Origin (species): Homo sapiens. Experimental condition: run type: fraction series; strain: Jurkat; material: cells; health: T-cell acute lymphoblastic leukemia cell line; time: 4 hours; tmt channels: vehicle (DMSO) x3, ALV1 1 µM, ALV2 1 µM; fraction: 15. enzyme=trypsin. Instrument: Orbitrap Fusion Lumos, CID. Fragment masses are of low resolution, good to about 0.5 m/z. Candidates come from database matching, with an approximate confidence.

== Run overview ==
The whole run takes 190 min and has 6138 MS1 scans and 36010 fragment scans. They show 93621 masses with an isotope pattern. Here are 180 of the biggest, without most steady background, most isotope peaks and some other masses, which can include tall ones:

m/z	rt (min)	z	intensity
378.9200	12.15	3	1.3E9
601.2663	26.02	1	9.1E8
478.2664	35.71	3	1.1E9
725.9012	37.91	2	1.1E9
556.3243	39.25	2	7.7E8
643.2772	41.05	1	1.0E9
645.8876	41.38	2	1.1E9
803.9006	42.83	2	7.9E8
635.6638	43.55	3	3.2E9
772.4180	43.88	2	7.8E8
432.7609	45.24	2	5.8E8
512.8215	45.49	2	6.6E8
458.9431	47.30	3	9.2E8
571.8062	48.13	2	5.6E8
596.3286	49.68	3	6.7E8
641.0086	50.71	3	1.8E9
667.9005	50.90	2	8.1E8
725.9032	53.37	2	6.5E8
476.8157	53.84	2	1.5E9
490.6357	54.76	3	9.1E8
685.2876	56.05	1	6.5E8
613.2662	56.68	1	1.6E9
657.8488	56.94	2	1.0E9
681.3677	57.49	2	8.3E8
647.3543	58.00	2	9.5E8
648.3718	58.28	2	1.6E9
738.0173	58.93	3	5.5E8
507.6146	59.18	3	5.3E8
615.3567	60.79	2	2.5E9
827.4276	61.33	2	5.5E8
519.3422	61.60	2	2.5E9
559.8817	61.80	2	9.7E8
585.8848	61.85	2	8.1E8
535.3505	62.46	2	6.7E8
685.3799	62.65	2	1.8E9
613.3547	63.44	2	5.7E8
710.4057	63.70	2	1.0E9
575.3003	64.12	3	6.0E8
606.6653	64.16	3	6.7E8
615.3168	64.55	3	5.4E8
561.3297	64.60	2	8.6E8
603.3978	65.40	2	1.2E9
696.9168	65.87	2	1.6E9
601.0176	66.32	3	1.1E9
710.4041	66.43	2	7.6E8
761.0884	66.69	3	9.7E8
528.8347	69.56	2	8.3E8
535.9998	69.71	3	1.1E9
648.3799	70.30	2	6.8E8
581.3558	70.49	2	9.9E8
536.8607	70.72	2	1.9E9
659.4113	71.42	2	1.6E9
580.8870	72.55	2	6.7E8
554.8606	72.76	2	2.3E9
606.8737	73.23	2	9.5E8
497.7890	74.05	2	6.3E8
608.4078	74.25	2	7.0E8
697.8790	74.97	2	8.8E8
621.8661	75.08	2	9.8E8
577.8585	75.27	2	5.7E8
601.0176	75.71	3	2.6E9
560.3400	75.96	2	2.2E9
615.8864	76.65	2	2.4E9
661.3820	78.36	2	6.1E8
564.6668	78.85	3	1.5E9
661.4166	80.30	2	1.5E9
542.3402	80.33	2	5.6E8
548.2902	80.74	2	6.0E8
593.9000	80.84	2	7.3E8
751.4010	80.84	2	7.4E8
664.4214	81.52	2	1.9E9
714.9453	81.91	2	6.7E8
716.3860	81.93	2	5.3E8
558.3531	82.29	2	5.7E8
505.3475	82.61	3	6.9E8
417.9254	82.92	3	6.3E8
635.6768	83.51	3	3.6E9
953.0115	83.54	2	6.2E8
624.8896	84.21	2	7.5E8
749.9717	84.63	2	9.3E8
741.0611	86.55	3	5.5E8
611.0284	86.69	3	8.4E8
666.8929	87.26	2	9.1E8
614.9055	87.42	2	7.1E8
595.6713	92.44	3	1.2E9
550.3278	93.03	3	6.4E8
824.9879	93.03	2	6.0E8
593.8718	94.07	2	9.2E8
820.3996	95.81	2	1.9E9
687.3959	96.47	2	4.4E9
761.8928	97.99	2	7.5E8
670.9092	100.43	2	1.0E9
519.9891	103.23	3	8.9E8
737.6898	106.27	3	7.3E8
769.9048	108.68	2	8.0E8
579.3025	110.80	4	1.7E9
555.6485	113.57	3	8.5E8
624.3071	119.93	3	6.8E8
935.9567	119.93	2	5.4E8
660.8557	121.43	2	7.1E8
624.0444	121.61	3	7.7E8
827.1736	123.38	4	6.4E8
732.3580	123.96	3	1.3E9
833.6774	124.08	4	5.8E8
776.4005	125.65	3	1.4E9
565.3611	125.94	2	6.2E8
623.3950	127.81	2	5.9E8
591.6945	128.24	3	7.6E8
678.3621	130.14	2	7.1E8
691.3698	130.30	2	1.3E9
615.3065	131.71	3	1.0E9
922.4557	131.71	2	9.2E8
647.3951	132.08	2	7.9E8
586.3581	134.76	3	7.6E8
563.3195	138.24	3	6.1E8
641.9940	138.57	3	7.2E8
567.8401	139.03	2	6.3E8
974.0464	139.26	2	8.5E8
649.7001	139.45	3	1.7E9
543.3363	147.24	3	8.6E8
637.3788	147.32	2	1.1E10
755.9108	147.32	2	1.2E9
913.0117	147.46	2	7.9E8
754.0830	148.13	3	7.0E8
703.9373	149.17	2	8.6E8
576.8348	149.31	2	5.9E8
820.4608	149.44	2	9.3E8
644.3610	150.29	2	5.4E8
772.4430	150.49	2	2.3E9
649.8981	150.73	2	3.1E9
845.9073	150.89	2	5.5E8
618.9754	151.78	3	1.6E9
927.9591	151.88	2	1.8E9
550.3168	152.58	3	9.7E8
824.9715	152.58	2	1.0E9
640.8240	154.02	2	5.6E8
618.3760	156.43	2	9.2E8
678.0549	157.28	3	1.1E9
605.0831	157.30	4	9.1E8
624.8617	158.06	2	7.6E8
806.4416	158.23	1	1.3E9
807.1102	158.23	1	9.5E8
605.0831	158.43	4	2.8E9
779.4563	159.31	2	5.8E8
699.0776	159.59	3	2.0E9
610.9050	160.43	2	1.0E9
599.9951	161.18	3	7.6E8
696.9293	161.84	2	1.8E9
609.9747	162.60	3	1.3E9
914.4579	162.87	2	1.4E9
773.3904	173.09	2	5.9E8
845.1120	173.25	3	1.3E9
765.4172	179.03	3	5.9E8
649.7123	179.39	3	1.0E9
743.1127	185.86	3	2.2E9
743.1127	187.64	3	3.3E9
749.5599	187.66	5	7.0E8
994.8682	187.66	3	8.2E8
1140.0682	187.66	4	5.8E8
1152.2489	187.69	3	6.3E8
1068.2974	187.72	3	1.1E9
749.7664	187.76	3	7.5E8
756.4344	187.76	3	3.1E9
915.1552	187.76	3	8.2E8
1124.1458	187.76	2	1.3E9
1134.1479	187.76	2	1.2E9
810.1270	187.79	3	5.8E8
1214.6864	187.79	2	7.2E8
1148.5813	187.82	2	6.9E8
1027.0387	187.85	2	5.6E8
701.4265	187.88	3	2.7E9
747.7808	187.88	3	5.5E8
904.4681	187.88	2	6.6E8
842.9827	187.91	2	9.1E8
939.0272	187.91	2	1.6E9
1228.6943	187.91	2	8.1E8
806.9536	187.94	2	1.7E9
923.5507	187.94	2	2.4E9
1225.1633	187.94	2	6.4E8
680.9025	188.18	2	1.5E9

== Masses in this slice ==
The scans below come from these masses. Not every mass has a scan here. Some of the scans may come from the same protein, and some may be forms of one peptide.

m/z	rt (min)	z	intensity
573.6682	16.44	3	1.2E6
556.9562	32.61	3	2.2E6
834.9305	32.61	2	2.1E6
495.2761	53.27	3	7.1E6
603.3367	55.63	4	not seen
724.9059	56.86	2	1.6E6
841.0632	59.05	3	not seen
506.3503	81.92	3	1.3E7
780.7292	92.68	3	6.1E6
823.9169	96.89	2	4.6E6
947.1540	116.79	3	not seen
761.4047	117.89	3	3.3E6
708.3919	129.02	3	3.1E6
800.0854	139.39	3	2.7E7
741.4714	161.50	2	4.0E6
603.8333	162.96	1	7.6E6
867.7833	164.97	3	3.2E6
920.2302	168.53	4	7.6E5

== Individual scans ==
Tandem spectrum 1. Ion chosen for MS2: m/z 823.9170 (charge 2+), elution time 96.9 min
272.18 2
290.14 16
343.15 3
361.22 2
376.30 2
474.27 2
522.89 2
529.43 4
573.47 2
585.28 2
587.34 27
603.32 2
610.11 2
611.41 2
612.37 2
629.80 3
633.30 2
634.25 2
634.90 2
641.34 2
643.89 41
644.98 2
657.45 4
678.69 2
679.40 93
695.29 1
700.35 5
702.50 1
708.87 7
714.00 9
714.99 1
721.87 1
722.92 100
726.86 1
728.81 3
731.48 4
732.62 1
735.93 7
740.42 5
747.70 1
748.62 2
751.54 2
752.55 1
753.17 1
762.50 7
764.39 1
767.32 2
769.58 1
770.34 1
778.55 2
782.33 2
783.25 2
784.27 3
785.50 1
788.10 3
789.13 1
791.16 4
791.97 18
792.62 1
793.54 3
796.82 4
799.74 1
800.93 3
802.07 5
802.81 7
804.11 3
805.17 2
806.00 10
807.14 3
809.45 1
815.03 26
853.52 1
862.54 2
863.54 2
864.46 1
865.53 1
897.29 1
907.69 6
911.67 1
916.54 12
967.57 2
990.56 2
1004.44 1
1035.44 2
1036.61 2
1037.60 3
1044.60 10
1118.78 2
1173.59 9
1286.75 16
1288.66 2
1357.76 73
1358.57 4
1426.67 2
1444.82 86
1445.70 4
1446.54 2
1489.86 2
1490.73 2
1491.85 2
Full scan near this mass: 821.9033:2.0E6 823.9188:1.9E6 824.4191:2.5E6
Peak labels:
290.14: y3 +SPS
474.27: y5 +LA
603.32: y6 +E
731.48: y7 +Q
990.56: y9 +C[+57.0215]V
529.43: b3 +[+229.1629]-EAV
657.45: b4 +Q
916.54: b6 +C[+57.0215]V
1044.60: b7 +Q
1173.59: b8 +E
1286.75: b9 +L
1357.76: b10 +A
1444.82: b11 +S
343.15: y4-H2O
815.03: p-H2O(2+)
732.62: y7 13C
1358.57: b10 13C
1445.70: b11 13C
Likeliest peptide: [+229.1629]-EAVQC[+57.0215]VQELASPS - 0.99

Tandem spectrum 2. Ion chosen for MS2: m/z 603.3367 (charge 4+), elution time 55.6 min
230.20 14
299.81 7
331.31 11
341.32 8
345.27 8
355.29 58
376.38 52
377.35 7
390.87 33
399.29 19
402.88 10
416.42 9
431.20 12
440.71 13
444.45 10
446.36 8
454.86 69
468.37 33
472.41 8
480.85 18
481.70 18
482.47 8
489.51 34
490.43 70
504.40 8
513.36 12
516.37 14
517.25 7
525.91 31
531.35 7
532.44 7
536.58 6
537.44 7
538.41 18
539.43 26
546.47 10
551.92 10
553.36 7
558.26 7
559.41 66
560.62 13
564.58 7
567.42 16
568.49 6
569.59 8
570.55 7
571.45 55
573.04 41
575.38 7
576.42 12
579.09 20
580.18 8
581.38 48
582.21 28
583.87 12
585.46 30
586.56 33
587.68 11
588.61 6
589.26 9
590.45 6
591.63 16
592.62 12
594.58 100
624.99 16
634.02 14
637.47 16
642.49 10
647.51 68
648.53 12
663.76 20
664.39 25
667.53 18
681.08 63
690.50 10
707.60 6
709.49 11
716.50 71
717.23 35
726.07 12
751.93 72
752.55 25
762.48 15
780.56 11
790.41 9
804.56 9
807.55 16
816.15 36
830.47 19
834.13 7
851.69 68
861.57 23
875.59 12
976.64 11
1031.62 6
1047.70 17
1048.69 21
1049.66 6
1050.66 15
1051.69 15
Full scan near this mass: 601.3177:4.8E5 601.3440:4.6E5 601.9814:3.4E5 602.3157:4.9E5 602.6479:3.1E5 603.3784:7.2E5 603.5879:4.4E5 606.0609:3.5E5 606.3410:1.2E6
Peak labels:
376.38: y1 +K[+229.1629]
539.43: y2 +Y
667.53: y3 +Q
804.56: y4 +H
861.57: y5 +G
1031.62: y7 +AV
573.04: y8(2+) +I
637.47: y9(2+) +E
681.08: y10(2+) +S
716.50: y11(2+) +A
751.93: y12(2+) +A
816.15: y13(2+) +Q
851.69: y14(2+) +A
331.31: b1 +[+229.1629]-T
468.37: b2 +H
581.38: b3 +L
709.49: b4 +Q
355.29: b4(2+)
780.56: b5 +A
390.87: b5(2+)
490.43: b7(2+) +QA
1050.66: b8 +A
525.91: b8(2+)
569.59: b9(2+) +S
634.02: b10(2+) +E
690.50: b11(2+) +I
726.07: b12(2+) +A
762.48: b5-H2O
553.36: a3
624.99: b10-H2O(2+) or b16(3+)
377.35: y1 13C
Likeliest peptide: [+229.1629]-THLQAQAASEIAVGHQYK[+229.1629] - 0.99

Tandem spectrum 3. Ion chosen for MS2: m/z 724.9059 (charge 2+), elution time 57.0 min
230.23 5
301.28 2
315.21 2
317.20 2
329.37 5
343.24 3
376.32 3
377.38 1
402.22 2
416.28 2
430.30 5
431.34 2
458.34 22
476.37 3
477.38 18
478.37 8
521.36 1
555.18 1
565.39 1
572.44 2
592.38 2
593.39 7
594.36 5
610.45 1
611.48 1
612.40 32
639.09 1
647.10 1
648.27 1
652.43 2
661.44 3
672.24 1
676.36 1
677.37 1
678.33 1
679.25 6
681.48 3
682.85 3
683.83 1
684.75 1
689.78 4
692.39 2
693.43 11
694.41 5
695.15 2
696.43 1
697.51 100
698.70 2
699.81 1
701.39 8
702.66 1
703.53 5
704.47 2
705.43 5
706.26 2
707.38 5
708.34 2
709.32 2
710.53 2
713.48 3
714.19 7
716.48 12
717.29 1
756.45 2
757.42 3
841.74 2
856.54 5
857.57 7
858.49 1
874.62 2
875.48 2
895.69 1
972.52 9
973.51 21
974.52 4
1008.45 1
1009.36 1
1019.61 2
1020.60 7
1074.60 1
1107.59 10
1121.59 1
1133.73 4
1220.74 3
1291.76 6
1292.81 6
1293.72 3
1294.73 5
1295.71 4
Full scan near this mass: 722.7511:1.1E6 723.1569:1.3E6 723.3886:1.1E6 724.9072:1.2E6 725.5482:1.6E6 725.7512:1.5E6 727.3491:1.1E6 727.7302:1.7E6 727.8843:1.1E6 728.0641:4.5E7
Peak labels:
376.32: y1 +K[+229.1629]
477.38: y2 +T
693.43: y4 +TD
856.54: y5 +Y
1019.61: y6 +Y
430.30: b2 +[+229.1629]-SL
593.39: b3 +Y
857.57: b5 +YT
972.52: b6 +D
377.38: y1 13C
431.34: b2 13C
478.37: y2 13C
694.41: y4 13C
858.49: b5 13C
Likeliest peptide: [+229.1629]-SLYYTDTK[+229.1629] - 0.90

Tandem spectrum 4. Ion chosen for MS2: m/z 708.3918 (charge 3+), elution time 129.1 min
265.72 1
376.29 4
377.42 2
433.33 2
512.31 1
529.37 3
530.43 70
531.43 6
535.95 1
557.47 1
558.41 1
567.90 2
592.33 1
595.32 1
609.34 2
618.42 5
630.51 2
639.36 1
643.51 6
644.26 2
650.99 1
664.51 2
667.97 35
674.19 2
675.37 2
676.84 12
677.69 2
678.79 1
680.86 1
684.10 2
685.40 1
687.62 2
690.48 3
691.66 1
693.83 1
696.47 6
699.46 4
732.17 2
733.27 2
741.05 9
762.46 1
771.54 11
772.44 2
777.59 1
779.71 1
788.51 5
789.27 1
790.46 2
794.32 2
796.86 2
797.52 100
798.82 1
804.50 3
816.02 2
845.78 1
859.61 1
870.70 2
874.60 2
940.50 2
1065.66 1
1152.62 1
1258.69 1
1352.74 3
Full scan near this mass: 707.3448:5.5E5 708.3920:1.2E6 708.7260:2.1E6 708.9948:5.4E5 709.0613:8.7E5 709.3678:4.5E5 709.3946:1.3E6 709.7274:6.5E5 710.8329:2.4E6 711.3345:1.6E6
Peak labels:
376.29: y1 +K[+229.1629]
433.33: y2 +G
530.43: y3 +P
643.51: y4 +L
771.54: y5 +Q
804.50: b6
1152.62: b9 +C[+57.0215]TS
1352.74: b11 +TV
676.84: b11(2+)
741.05: b12(2+) +Q
797.52: b13(2+) +L
630.51: b4-H2O
618.42: b10-H2O(2+)
667.97: b11-H2O(2+)
788.51: b13-H2O(2+)
531.43: y3 13C
772.44: y5 13C
Likeliest peptide: [+229.1629]-MLSSGVC[+57.0215]TSTVQLPGK[+229.1629] - 0.99

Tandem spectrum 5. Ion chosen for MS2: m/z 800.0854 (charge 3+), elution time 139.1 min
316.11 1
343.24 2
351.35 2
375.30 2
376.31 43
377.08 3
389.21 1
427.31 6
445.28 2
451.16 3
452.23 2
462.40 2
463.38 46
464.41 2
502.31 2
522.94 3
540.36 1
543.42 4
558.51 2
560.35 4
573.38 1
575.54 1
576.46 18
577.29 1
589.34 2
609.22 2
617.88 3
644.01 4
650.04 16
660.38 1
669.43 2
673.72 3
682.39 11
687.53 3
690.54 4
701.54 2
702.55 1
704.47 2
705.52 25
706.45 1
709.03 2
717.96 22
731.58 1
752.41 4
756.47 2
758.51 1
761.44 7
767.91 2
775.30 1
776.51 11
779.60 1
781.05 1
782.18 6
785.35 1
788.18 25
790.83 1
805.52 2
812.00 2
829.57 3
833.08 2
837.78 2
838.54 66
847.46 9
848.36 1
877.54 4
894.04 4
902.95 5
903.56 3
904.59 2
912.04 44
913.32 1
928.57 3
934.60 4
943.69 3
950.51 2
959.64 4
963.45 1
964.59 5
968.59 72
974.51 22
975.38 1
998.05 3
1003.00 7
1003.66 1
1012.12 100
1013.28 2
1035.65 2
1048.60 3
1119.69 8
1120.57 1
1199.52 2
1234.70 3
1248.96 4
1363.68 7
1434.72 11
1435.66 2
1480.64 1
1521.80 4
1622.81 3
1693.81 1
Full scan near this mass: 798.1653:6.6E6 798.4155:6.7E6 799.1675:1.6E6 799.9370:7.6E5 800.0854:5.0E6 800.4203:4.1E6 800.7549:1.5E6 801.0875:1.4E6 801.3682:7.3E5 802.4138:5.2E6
Peak labels:
376.31: y1 +K[+229.1629]
463.38: y2 +S
576.46: y3 +L
705.52: y4 +E
776.51: y5 +A
877.54: y6 +T
964.59: y7 +S
928.57: y15(2+)
543.42: b3 +[+229.1629]-ITV
690.54: b4 +F
934.60: b6 +DE
1048.60: b7 +N
1119.69: b8 +A
1234.70: b9 +D
617.88: b9(2+)
1363.68: b10 +E
682.39: b10(2+)
1434.72: b11 +A
717.96: b11(2+)
1521.80: b12 +S
761.44: b12(2+)
1622.81: b13 +T
812.00: b13(2+)
1693.81: b14 +A
847.46: b14(2+)
912.04: b15(2+) +E
968.59: b16(2+) +L
1012.12: b17(2+) +S
558.51: y3-H2O
687.53: y4-H2O
709.03: b11-H2O(2+)
752.41: b12-H2O(2+)
838.54: b14-H2O(2+)
902.95: b15-H2O(2+)
959.64: b16-H2O(2+)
1003.00: b17-H2O(2+)
464.41: y2 13C
577.29: y3 13C
706.45: y4 13C
1120.57: b8 13C
1435.66: b11 13C
Likeliest peptide: [+229.1629]-ITVFDENADEASTAELSK[+229.1629] - 0.99

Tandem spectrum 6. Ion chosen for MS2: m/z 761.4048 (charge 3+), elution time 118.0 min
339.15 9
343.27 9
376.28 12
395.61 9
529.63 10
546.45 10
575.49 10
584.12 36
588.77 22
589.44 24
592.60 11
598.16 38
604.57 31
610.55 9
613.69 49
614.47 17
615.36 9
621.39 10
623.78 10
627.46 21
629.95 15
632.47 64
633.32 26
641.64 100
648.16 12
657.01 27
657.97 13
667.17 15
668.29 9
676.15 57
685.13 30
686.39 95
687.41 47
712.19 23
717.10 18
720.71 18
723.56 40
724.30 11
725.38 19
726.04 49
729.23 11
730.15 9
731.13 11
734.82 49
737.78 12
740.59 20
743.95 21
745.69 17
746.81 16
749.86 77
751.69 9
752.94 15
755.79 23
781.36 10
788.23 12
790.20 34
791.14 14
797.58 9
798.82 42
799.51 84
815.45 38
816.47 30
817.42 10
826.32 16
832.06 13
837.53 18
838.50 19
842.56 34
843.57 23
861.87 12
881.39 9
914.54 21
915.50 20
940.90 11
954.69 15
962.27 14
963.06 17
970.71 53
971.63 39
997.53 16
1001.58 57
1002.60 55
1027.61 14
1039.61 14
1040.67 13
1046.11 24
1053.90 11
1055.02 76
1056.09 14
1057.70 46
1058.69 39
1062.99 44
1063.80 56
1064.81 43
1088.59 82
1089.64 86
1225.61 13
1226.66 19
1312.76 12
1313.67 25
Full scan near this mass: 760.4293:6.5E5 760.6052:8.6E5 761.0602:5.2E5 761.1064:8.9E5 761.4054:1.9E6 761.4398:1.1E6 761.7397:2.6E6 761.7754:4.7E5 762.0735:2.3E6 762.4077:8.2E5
Peak labels:
589.44: y4
686.39: y5 +P
815.45: y6 +E
914.54: y7 +V
1001.58: y8 +S
1088.59: y9 +S
1225.61: y10 +H
1312.76: y11 +S
657.01: y11(2+)
343.27: b1 +[+229.1629]-L
632.47: b4 +TST
842.56: b6 +PL
1057.70: b8 +QS
598.16: b9(2+) +H
641.64: b10(2+) +S
685.13: b11(2+) +S
734.82: b12(2+) +V
798.82: b13(2+) +E
1055.02: b17(2+)
613.69: y10(2+) or y16(3+)
970.71: y17(2+) or b7
755.79: p-H2O(3+)
633.32: b4 13C
687.41: y5 13C
843.57: b6 13C
1058.69: b8 13C
Likeliest peptide: [+229.1629]-LTSTPLQSHSSVEPWLDR - 0.99

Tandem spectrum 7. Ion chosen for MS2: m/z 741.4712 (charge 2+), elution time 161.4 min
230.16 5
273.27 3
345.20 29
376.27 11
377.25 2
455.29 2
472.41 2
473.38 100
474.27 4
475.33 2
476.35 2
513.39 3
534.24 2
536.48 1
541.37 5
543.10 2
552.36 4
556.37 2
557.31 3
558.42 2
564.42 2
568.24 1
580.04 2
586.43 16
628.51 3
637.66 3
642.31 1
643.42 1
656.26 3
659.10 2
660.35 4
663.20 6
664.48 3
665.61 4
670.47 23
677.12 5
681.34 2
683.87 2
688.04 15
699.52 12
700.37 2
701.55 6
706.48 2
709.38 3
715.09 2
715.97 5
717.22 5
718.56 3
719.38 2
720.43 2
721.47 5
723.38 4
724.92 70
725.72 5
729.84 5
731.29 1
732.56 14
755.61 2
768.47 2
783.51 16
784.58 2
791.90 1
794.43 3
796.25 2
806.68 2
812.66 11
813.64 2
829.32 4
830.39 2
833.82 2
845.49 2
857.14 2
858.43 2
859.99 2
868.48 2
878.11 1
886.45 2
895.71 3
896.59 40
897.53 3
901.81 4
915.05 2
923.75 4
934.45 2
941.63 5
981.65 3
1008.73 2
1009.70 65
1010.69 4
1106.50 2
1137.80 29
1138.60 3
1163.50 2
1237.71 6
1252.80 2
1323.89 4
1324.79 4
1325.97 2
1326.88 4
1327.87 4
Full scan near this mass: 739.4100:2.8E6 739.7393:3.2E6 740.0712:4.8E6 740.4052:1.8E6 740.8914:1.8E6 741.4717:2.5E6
Peak labels:
376.27: y1 +K[+229.1629]
473.38: y2 +P
586.43: y3 +I
699.52: y4 +L
812.66: y5 +I
941.63: y6 +E
1137.80: y8 +PV
345.20: b1 +[+229.1629]-D
541.37: b3 +PV
670.47: b4 +E
783.51: b5 +I
896.59: b6 +L
1009.70: b7 +I
923.75: y6-H2O
513.39: a3
981.65: a7
732.56: p-H2O(2+)
377.25: y1 13C
474.27: y2 13C
700.37: y4 13C
784.58: b5 13C
813.64: y5 13C
897.53: b6 13C
1010.69: b7 13C
Likeliest peptide: [+229.1629]-DPVEILIPK[+229.1629] - 0.99

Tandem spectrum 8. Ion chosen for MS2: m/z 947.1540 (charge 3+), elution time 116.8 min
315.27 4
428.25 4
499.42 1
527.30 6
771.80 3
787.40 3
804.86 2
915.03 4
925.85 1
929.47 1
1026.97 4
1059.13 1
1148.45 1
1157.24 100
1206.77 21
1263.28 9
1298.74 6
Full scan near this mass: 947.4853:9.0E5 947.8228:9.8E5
Peak labels:
787.40: y6
915.03: y13(2+)
1157.24: y18(2+)
771.80: y18(3+)
1206.77: y19(2+) +V
1263.28: y20(2+) +L
1298.74: y21(2+) +A
315.27: b3 +NEA
428.25: b4 +L
527.30: b5 +V
1026.97: b17(2+)
Likeliest peptide: NEALVPVNSSLQEAWGK[+229.1629]PEEEQR - 0.90

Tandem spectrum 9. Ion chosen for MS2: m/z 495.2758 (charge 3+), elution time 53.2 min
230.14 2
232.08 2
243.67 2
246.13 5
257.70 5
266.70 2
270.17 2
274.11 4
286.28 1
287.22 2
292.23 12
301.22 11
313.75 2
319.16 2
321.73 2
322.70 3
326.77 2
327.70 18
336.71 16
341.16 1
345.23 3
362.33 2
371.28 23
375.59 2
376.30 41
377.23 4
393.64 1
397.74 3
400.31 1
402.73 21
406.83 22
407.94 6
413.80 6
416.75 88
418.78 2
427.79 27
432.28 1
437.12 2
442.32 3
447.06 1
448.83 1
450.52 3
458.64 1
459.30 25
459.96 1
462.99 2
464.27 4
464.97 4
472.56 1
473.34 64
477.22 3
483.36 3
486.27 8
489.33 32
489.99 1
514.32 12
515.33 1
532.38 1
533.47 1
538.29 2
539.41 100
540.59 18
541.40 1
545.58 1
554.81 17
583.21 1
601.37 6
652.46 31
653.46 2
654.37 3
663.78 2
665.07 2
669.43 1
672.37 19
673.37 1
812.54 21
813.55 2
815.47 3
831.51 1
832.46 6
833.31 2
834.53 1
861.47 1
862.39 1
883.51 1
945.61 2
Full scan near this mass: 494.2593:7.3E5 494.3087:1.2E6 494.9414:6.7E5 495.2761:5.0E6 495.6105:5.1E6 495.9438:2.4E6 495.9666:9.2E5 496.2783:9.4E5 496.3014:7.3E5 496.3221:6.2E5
Peak labels:
376.30: y1 +K[+229.1629]
539.41: y2 +Y
652.46: y3 +L
812.54: y4 +C[+57.0215]
406.83: y4(2+)
442.32: y5(2+) +A
514.32: b2 +[+229.1629]-FH
257.70: b2(2+)
601.37: b3 +S
301.22: b3(2+)
672.37: b4 +A
336.71: b4(2+)
832.46: b5 +C[+57.0215]
416.75: b5(2+)
473.34: b6(2+) +L
292.23: b3-H2O(2+)
654.37: b4-H2O
327.70: b4-H2O(2+)
464.27: b6-H2O(2+)
489.33: p-H2O(3+)
515.33: b2 13C
540.59: y2 13C
653.46: y3 13C
673.37: b4 13C
813.55: y4 13C
833.31: b5 13C
Likeliest peptide: [+229.1629]-FHSAC[+57.0215]LYK[+229.1629] - 0.99

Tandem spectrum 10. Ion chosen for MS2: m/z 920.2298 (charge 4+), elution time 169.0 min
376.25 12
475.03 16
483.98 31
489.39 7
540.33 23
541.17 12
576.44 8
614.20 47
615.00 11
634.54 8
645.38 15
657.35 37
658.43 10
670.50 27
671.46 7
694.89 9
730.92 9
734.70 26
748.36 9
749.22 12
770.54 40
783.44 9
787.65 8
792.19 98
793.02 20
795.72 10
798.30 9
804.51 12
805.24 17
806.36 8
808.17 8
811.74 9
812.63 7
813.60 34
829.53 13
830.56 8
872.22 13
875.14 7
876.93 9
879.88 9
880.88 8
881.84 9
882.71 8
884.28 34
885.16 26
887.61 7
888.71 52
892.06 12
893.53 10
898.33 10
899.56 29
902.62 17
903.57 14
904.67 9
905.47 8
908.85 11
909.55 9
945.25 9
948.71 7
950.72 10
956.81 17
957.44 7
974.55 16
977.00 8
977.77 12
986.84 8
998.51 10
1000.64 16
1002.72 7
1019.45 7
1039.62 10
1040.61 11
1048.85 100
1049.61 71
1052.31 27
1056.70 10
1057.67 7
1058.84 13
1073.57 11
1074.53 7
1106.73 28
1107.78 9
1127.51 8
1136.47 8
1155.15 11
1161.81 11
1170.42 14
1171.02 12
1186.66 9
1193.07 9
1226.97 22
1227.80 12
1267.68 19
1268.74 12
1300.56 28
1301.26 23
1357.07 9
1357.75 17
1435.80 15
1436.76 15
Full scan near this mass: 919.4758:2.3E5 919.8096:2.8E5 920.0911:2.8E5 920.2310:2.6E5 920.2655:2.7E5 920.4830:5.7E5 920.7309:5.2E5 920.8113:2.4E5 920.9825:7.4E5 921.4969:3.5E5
Peak labels:
1056.70: y9
1267.68: y11 +PN
634.54: y11(2+)
1435.80: y13 +PA
884.28: y16(2+) +PPH
1048.85: y19(2+) +PTM
1357.07: y24(2+)
645.38: b4
829.53: b6 +PS
483.98: b7(2+) +H
540.33: b8(2+) +L
614.20: b9(2+) +F
734.70: b11(2+) +IQ
792.19: b12(2+) +D
956.81: b15(2+) +PTM
489.39: a3
830.56: b6 13C
1057.67: y9 13C
1268.74: y11 13C
1436.76: y13 13C
Likeliest peptide: [+229.1629]-TSVQPSHLFIQDPTMPPHPAPNPLTQLEEAR - 0.99

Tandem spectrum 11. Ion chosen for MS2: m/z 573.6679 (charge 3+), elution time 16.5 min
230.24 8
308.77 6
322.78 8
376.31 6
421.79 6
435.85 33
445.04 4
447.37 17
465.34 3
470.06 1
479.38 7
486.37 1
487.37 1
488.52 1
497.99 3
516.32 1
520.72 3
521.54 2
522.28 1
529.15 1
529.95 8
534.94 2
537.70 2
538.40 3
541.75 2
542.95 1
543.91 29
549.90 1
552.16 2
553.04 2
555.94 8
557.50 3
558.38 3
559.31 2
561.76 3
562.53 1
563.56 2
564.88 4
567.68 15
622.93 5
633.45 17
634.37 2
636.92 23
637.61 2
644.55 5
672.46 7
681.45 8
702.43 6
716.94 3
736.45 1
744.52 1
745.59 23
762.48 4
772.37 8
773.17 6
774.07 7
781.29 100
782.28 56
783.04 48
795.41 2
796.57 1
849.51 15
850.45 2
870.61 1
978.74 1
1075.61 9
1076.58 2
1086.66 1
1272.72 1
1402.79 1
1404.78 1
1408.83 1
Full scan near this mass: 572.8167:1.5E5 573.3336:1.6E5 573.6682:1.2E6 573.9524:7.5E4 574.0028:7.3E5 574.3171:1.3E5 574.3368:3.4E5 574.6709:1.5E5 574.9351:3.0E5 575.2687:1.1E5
Peak labels:
376.31: y1 +K[+229.1629]
447.37: y2 +A
633.45: y4 +GE
762.48: y5 +E
849.51: y6 +S
1075.61: y8 +PE
538.40: y8(2+)
716.94: y9(2+) +K[+229.1629]
644.55: b2 +[+229.1629]-GK[+229.1629]
322.78: b2(2+)
435.85: b4(2+) +PE
479.38: b5(2+) +S
1086.66: b6 +E
543.91: b6(2+)
1272.72: b8 +GE
636.92: b8(2+)
672.46: b9(2+) +A
558.38: y3-H2O
563.56: b7-H2O(2+)
567.68: p-H2O(3+)
634.37: y4 13C
850.45: y6 13C
1076.58: y8 13C
Likeliest peptide: [+229.1629]-GK[+229.1629]PESEGEAK[+229.1629] - 0.99

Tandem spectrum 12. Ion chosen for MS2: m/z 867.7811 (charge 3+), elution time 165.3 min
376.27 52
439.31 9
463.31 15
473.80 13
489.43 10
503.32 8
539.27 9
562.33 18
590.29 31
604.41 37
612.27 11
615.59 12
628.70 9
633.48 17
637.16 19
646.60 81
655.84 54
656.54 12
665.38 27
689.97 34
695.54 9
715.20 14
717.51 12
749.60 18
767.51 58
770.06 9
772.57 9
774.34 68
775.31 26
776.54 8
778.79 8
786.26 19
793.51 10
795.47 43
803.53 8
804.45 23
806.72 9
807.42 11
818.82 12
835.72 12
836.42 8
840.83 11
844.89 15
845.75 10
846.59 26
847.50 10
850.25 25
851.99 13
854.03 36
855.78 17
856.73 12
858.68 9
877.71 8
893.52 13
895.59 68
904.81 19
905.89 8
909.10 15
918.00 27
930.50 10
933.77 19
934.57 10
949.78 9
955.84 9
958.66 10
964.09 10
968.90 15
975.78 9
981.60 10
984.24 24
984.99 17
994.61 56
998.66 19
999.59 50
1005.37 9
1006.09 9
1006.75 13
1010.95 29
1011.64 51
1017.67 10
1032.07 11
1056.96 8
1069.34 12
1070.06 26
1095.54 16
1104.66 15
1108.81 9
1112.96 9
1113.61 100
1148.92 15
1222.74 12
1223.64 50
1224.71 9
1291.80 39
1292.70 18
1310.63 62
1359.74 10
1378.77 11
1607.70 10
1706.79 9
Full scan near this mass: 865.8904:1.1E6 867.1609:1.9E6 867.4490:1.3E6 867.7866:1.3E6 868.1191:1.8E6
Peak labels:
376.27: y1 +K[+229.1629]
489.43: y2 +L
604.41: y3 +D
767.51: y4 +Y
895.59: y5 +Q
994.61: y6 +V
1291.80: y9 +PSL
646.60: y9(2+)
1378.77: y10 +S
689.97: y10(2+)
503.32: b2 +[+229.1629]-SW
893.52: b6
1095.54: b8 +TT
1223.64: b9 +Q
612.27: b9(2+)
1310.63: b10 +S
655.84: b10(2+)
1706.79: b14
854.03: b14(2+)
999.59: b16(2+) +QY
1056.96: b17(2+) +D
1113.61: b18(2+) +L
877.71: y5-H2O
695.54: b11-H2O(2+)
909.10: b15-H2O(2+)
1104.66: b18-H2O(2+)
590.29: a3
795.47: b13-H2O(2+) or y12-H2O(2+)
804.45: y12(2+) or b13(2+)
918.00: b15(2+) or y15-H2O(2+)
1224.71: b9 13C
1292.70: y9 13C
Likeliest peptide: [+229.1629]-SWDMGSTTQSPSLVQYDLK[+229.1629] - 0.99

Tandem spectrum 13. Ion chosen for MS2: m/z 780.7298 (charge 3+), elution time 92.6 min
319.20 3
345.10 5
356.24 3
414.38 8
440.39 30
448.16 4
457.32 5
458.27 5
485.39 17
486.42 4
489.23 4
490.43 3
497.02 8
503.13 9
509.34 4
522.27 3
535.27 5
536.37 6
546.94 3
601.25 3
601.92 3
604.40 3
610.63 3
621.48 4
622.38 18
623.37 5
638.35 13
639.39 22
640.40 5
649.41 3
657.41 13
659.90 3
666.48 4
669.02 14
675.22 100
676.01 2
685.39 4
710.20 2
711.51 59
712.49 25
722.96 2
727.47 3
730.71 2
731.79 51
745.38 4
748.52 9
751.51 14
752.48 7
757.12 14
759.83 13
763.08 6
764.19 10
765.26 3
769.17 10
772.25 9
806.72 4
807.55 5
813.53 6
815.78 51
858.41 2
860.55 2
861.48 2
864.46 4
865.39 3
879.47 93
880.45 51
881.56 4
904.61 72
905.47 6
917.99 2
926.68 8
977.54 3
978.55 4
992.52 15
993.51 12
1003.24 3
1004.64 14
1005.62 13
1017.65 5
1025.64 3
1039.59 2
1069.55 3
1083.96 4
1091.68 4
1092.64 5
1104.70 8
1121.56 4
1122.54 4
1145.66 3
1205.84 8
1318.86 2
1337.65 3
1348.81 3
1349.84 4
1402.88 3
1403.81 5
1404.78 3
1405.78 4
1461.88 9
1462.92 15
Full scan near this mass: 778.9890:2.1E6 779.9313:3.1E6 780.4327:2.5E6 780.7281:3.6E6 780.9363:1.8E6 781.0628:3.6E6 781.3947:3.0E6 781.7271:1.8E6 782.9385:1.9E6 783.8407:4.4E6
Peak labels:
319.20: y3 +GSR
535.27: y5 +SE
622.38: y6 +S
879.47: y8 +PC[+57.0215]
440.39: y8(2+)
992.52: y9 +L
497.02: y9(2+)
1121.56: y10 +E
669.02: y12(2+) +SQ
815.78: y15(2+) +PPV
414.38: b2 +[+229.1629]-AL
485.39: b3 +A
711.51: b5 +PE
1004.64: b8 +PPV
503.13: b8(2+)
1091.68: b9 +S
1348.81: b11 +QE
675.22: b11(2+)
1461.88: b12 +L
731.79: b12(2+)
486.42: b3 13C
623.37: y6 13C
712.49: b5 13C
880.45: y8 13C
993.51: y9 13C
Likeliest peptide: [+229.1629]-ALAPEPPVSQELPC[+57.0215]SSEGSR - 0.99

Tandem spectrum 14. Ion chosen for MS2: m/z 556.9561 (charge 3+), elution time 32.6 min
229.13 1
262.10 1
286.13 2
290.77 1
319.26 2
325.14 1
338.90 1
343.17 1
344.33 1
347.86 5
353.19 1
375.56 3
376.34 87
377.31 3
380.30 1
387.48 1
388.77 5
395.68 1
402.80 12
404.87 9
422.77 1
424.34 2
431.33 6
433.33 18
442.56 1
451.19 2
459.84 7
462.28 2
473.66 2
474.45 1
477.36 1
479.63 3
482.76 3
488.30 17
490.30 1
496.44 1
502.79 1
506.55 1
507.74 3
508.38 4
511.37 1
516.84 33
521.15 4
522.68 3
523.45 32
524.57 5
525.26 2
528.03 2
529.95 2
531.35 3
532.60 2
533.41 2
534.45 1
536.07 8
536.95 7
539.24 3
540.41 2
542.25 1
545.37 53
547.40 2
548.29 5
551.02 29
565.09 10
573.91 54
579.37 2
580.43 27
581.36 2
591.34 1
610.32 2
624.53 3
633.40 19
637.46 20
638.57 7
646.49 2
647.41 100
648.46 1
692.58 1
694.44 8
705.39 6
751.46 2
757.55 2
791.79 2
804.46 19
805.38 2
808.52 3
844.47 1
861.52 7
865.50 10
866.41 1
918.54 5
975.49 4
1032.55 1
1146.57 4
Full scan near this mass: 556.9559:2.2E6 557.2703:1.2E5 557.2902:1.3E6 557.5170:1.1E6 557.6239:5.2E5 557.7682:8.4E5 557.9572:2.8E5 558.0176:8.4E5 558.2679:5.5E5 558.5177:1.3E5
Peak labels:
376.34: y1 +K[+229.1629]
523.45: y2 +F
580.43: y3 +G
637.46: y4 +G
694.44: y5 +G
347.86: y5(2+)
808.52: y7 +GG
404.87: y7(2+)
865.50: y8 +G
433.33: y8(2+)
482.76: y9(2+) +V
431.33: b2 +[+229.1629]-NS
705.39: b4 +C[+57.0215]N
804.46: b5 +V
402.80: b5(2+)
861.52: b6 +G
918.54: b7 +G
459.84: b7(2+)
975.49: b8 +G
488.30: b8(2+)
516.84: b9(2+) +G
545.37: b10(2+) +G
1146.57: b11 +G
573.91: b11(2+)
647.41: b12(2+) +F
565.09: b11-H2O(2+)
551.02: p-H2O(3+)
377.31: y1 13C
524.57: y2 13C
581.36: y3 13C
638.57: y4 13C
805.38: b5 13C
866.41: y8 13C
Likeliest peptide: [+229.1629]-NSC[+57.0215]NVGGGGGGFK[+229.1629] - 0.99

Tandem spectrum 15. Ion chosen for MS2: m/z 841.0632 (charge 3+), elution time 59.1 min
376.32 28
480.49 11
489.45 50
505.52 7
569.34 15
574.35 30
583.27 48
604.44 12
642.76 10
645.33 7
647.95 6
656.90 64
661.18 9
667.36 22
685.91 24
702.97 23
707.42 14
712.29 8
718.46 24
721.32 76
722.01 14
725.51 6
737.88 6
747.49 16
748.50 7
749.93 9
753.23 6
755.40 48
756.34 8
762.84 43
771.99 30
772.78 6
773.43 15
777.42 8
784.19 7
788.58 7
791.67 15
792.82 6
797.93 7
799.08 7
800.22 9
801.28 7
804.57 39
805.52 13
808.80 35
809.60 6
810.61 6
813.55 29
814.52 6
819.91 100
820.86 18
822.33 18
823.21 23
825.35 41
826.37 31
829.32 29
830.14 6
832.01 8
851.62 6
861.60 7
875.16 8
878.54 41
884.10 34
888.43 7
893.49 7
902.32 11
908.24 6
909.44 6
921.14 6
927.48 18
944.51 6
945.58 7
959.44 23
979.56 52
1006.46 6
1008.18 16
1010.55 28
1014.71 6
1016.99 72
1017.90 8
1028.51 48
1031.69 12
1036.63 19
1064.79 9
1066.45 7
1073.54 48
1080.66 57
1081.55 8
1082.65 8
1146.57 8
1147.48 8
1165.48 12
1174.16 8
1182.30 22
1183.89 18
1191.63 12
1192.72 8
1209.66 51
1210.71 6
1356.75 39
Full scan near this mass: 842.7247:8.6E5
Peak labels:
376.32: y1 +K[+229.1629]
489.45: y2 +I
604.44: y3 +D
718.46: y4 +N
878.54: y5 +C[+57.0215]
979.56: y6 +T
1080.66: y7 +T
1209.66: y8 +E
1356.75: y9 +F
747.49: y10(2+) +H
797.93: y11(2+) +T
884.10: y13(2+) +AT
755.40: b4
927.48: b6 +AT
1028.51: b7 +T
1165.48: b8 +H
583.27: b8(2+)
656.90: b9(2+) +F
721.32: b10(2+) +E
771.99: b11(2+) +T
822.33: b12(2+) +T
902.32: b13(2+) +C[+57.0215]
959.44: b14(2+) +N
1016.99: b15(2+) +D
1073.54: b16(2+) +I
861.60: y5-NH3
1191.63: y8-H2O
909.44: b6-H2O
1010.55: b7-H2O
574.35: b8-H2O(2+)
813.55: b12-H2O(2+)
893.49: b13-H2O(2+)
1008.18: b15-H2O(2+)
756.34: b4 13C
1081.55: y7 13C
1192.72: y8-H2O 13C
1210.71: y8 13C
Likeliest peptide: [+229.1629]-C[+57.0215]SYDATTHFETTC[+57.0215]NDIK[+229.1629] - 0.99

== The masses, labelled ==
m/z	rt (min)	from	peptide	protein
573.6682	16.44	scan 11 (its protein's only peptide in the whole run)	[+229.1629]-GK[+229.1629]PESEGEAK[+229.1629]	TCEAL4 (rests on one peptide)
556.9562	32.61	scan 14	[+229.1629]-NSC[+57.0215]NVGGGGGGFK[+229.1629]	MEPCE
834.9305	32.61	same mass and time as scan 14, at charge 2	[+229.1629]-NSC[+57.0215]NVGGGGGGFK[+229.1629]	MEPCE
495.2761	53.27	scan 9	[+229.1629]-FHSAC[+57.0215]LYK[+229.1629]	LTN1
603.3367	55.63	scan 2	[+229.1629]-THLQAQAASEIAVGHQYK[+229.1629]	SLC25A35
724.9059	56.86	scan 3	[+229.1629]-SLYYTDTK[+229.1629]	SLC25A35
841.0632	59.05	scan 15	[+229.1629]-C[+57.0215]SYDATTHFETTC[+57.0215]NDIK[+229.1629]	GDI1
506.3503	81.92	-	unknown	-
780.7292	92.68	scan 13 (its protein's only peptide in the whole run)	[+229.1629]-ALAPEPPVSQELPC[+57.0215]SSEGSR	E4F1 (rests on one peptide)
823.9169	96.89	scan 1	[+229.1629]-EAVQC[+57.0215]VQELASPS	EIF4G1
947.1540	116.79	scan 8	NEALVPVNSSLQEAWGK[+229.1629]PEEEQR	FYCO1
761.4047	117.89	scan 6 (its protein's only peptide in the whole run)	[+229.1629]-LTSTPLQSHSSVEPWLDR	DIP2A (rests on one peptide)
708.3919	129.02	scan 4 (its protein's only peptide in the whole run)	[+229.1629]-MLSSGVC[+57.0215]TSTVQLPGK[+229.1629]	RDH11 (rests on one peptide)
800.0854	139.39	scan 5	[+229.1629]-ITVFDENADEASTAELSK[+229.1629]	BUB1B
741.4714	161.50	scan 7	[+229.1629]-DPVEILIPK[+229.1629]	MEPCE
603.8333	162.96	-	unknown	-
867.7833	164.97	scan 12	[+229.1629]-SWDMGSTTQSPSLVQYDLK[+229.1629]	UBAP2L
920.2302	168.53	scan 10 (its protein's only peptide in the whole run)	[+229.1629]-TSVQPSHLFIQDPTMPPHPAPNPLTQLEEAR	AXIN1 (rests on one peptide)

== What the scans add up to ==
- Scans 2 and 3: 2 peptides of Solute carrier family 25 member 35 (SLC25A35, Q3KQZ1). These scans cover residues 128-145 and 293-300 of its 300 residues.
- Scans 7 and 14: 2 peptides of 7SK snRNA methylphosphate capping enzyme (MEPCE, Q7L2J0). These scans cover residues 151-163 and 225-233 of its 689 residues.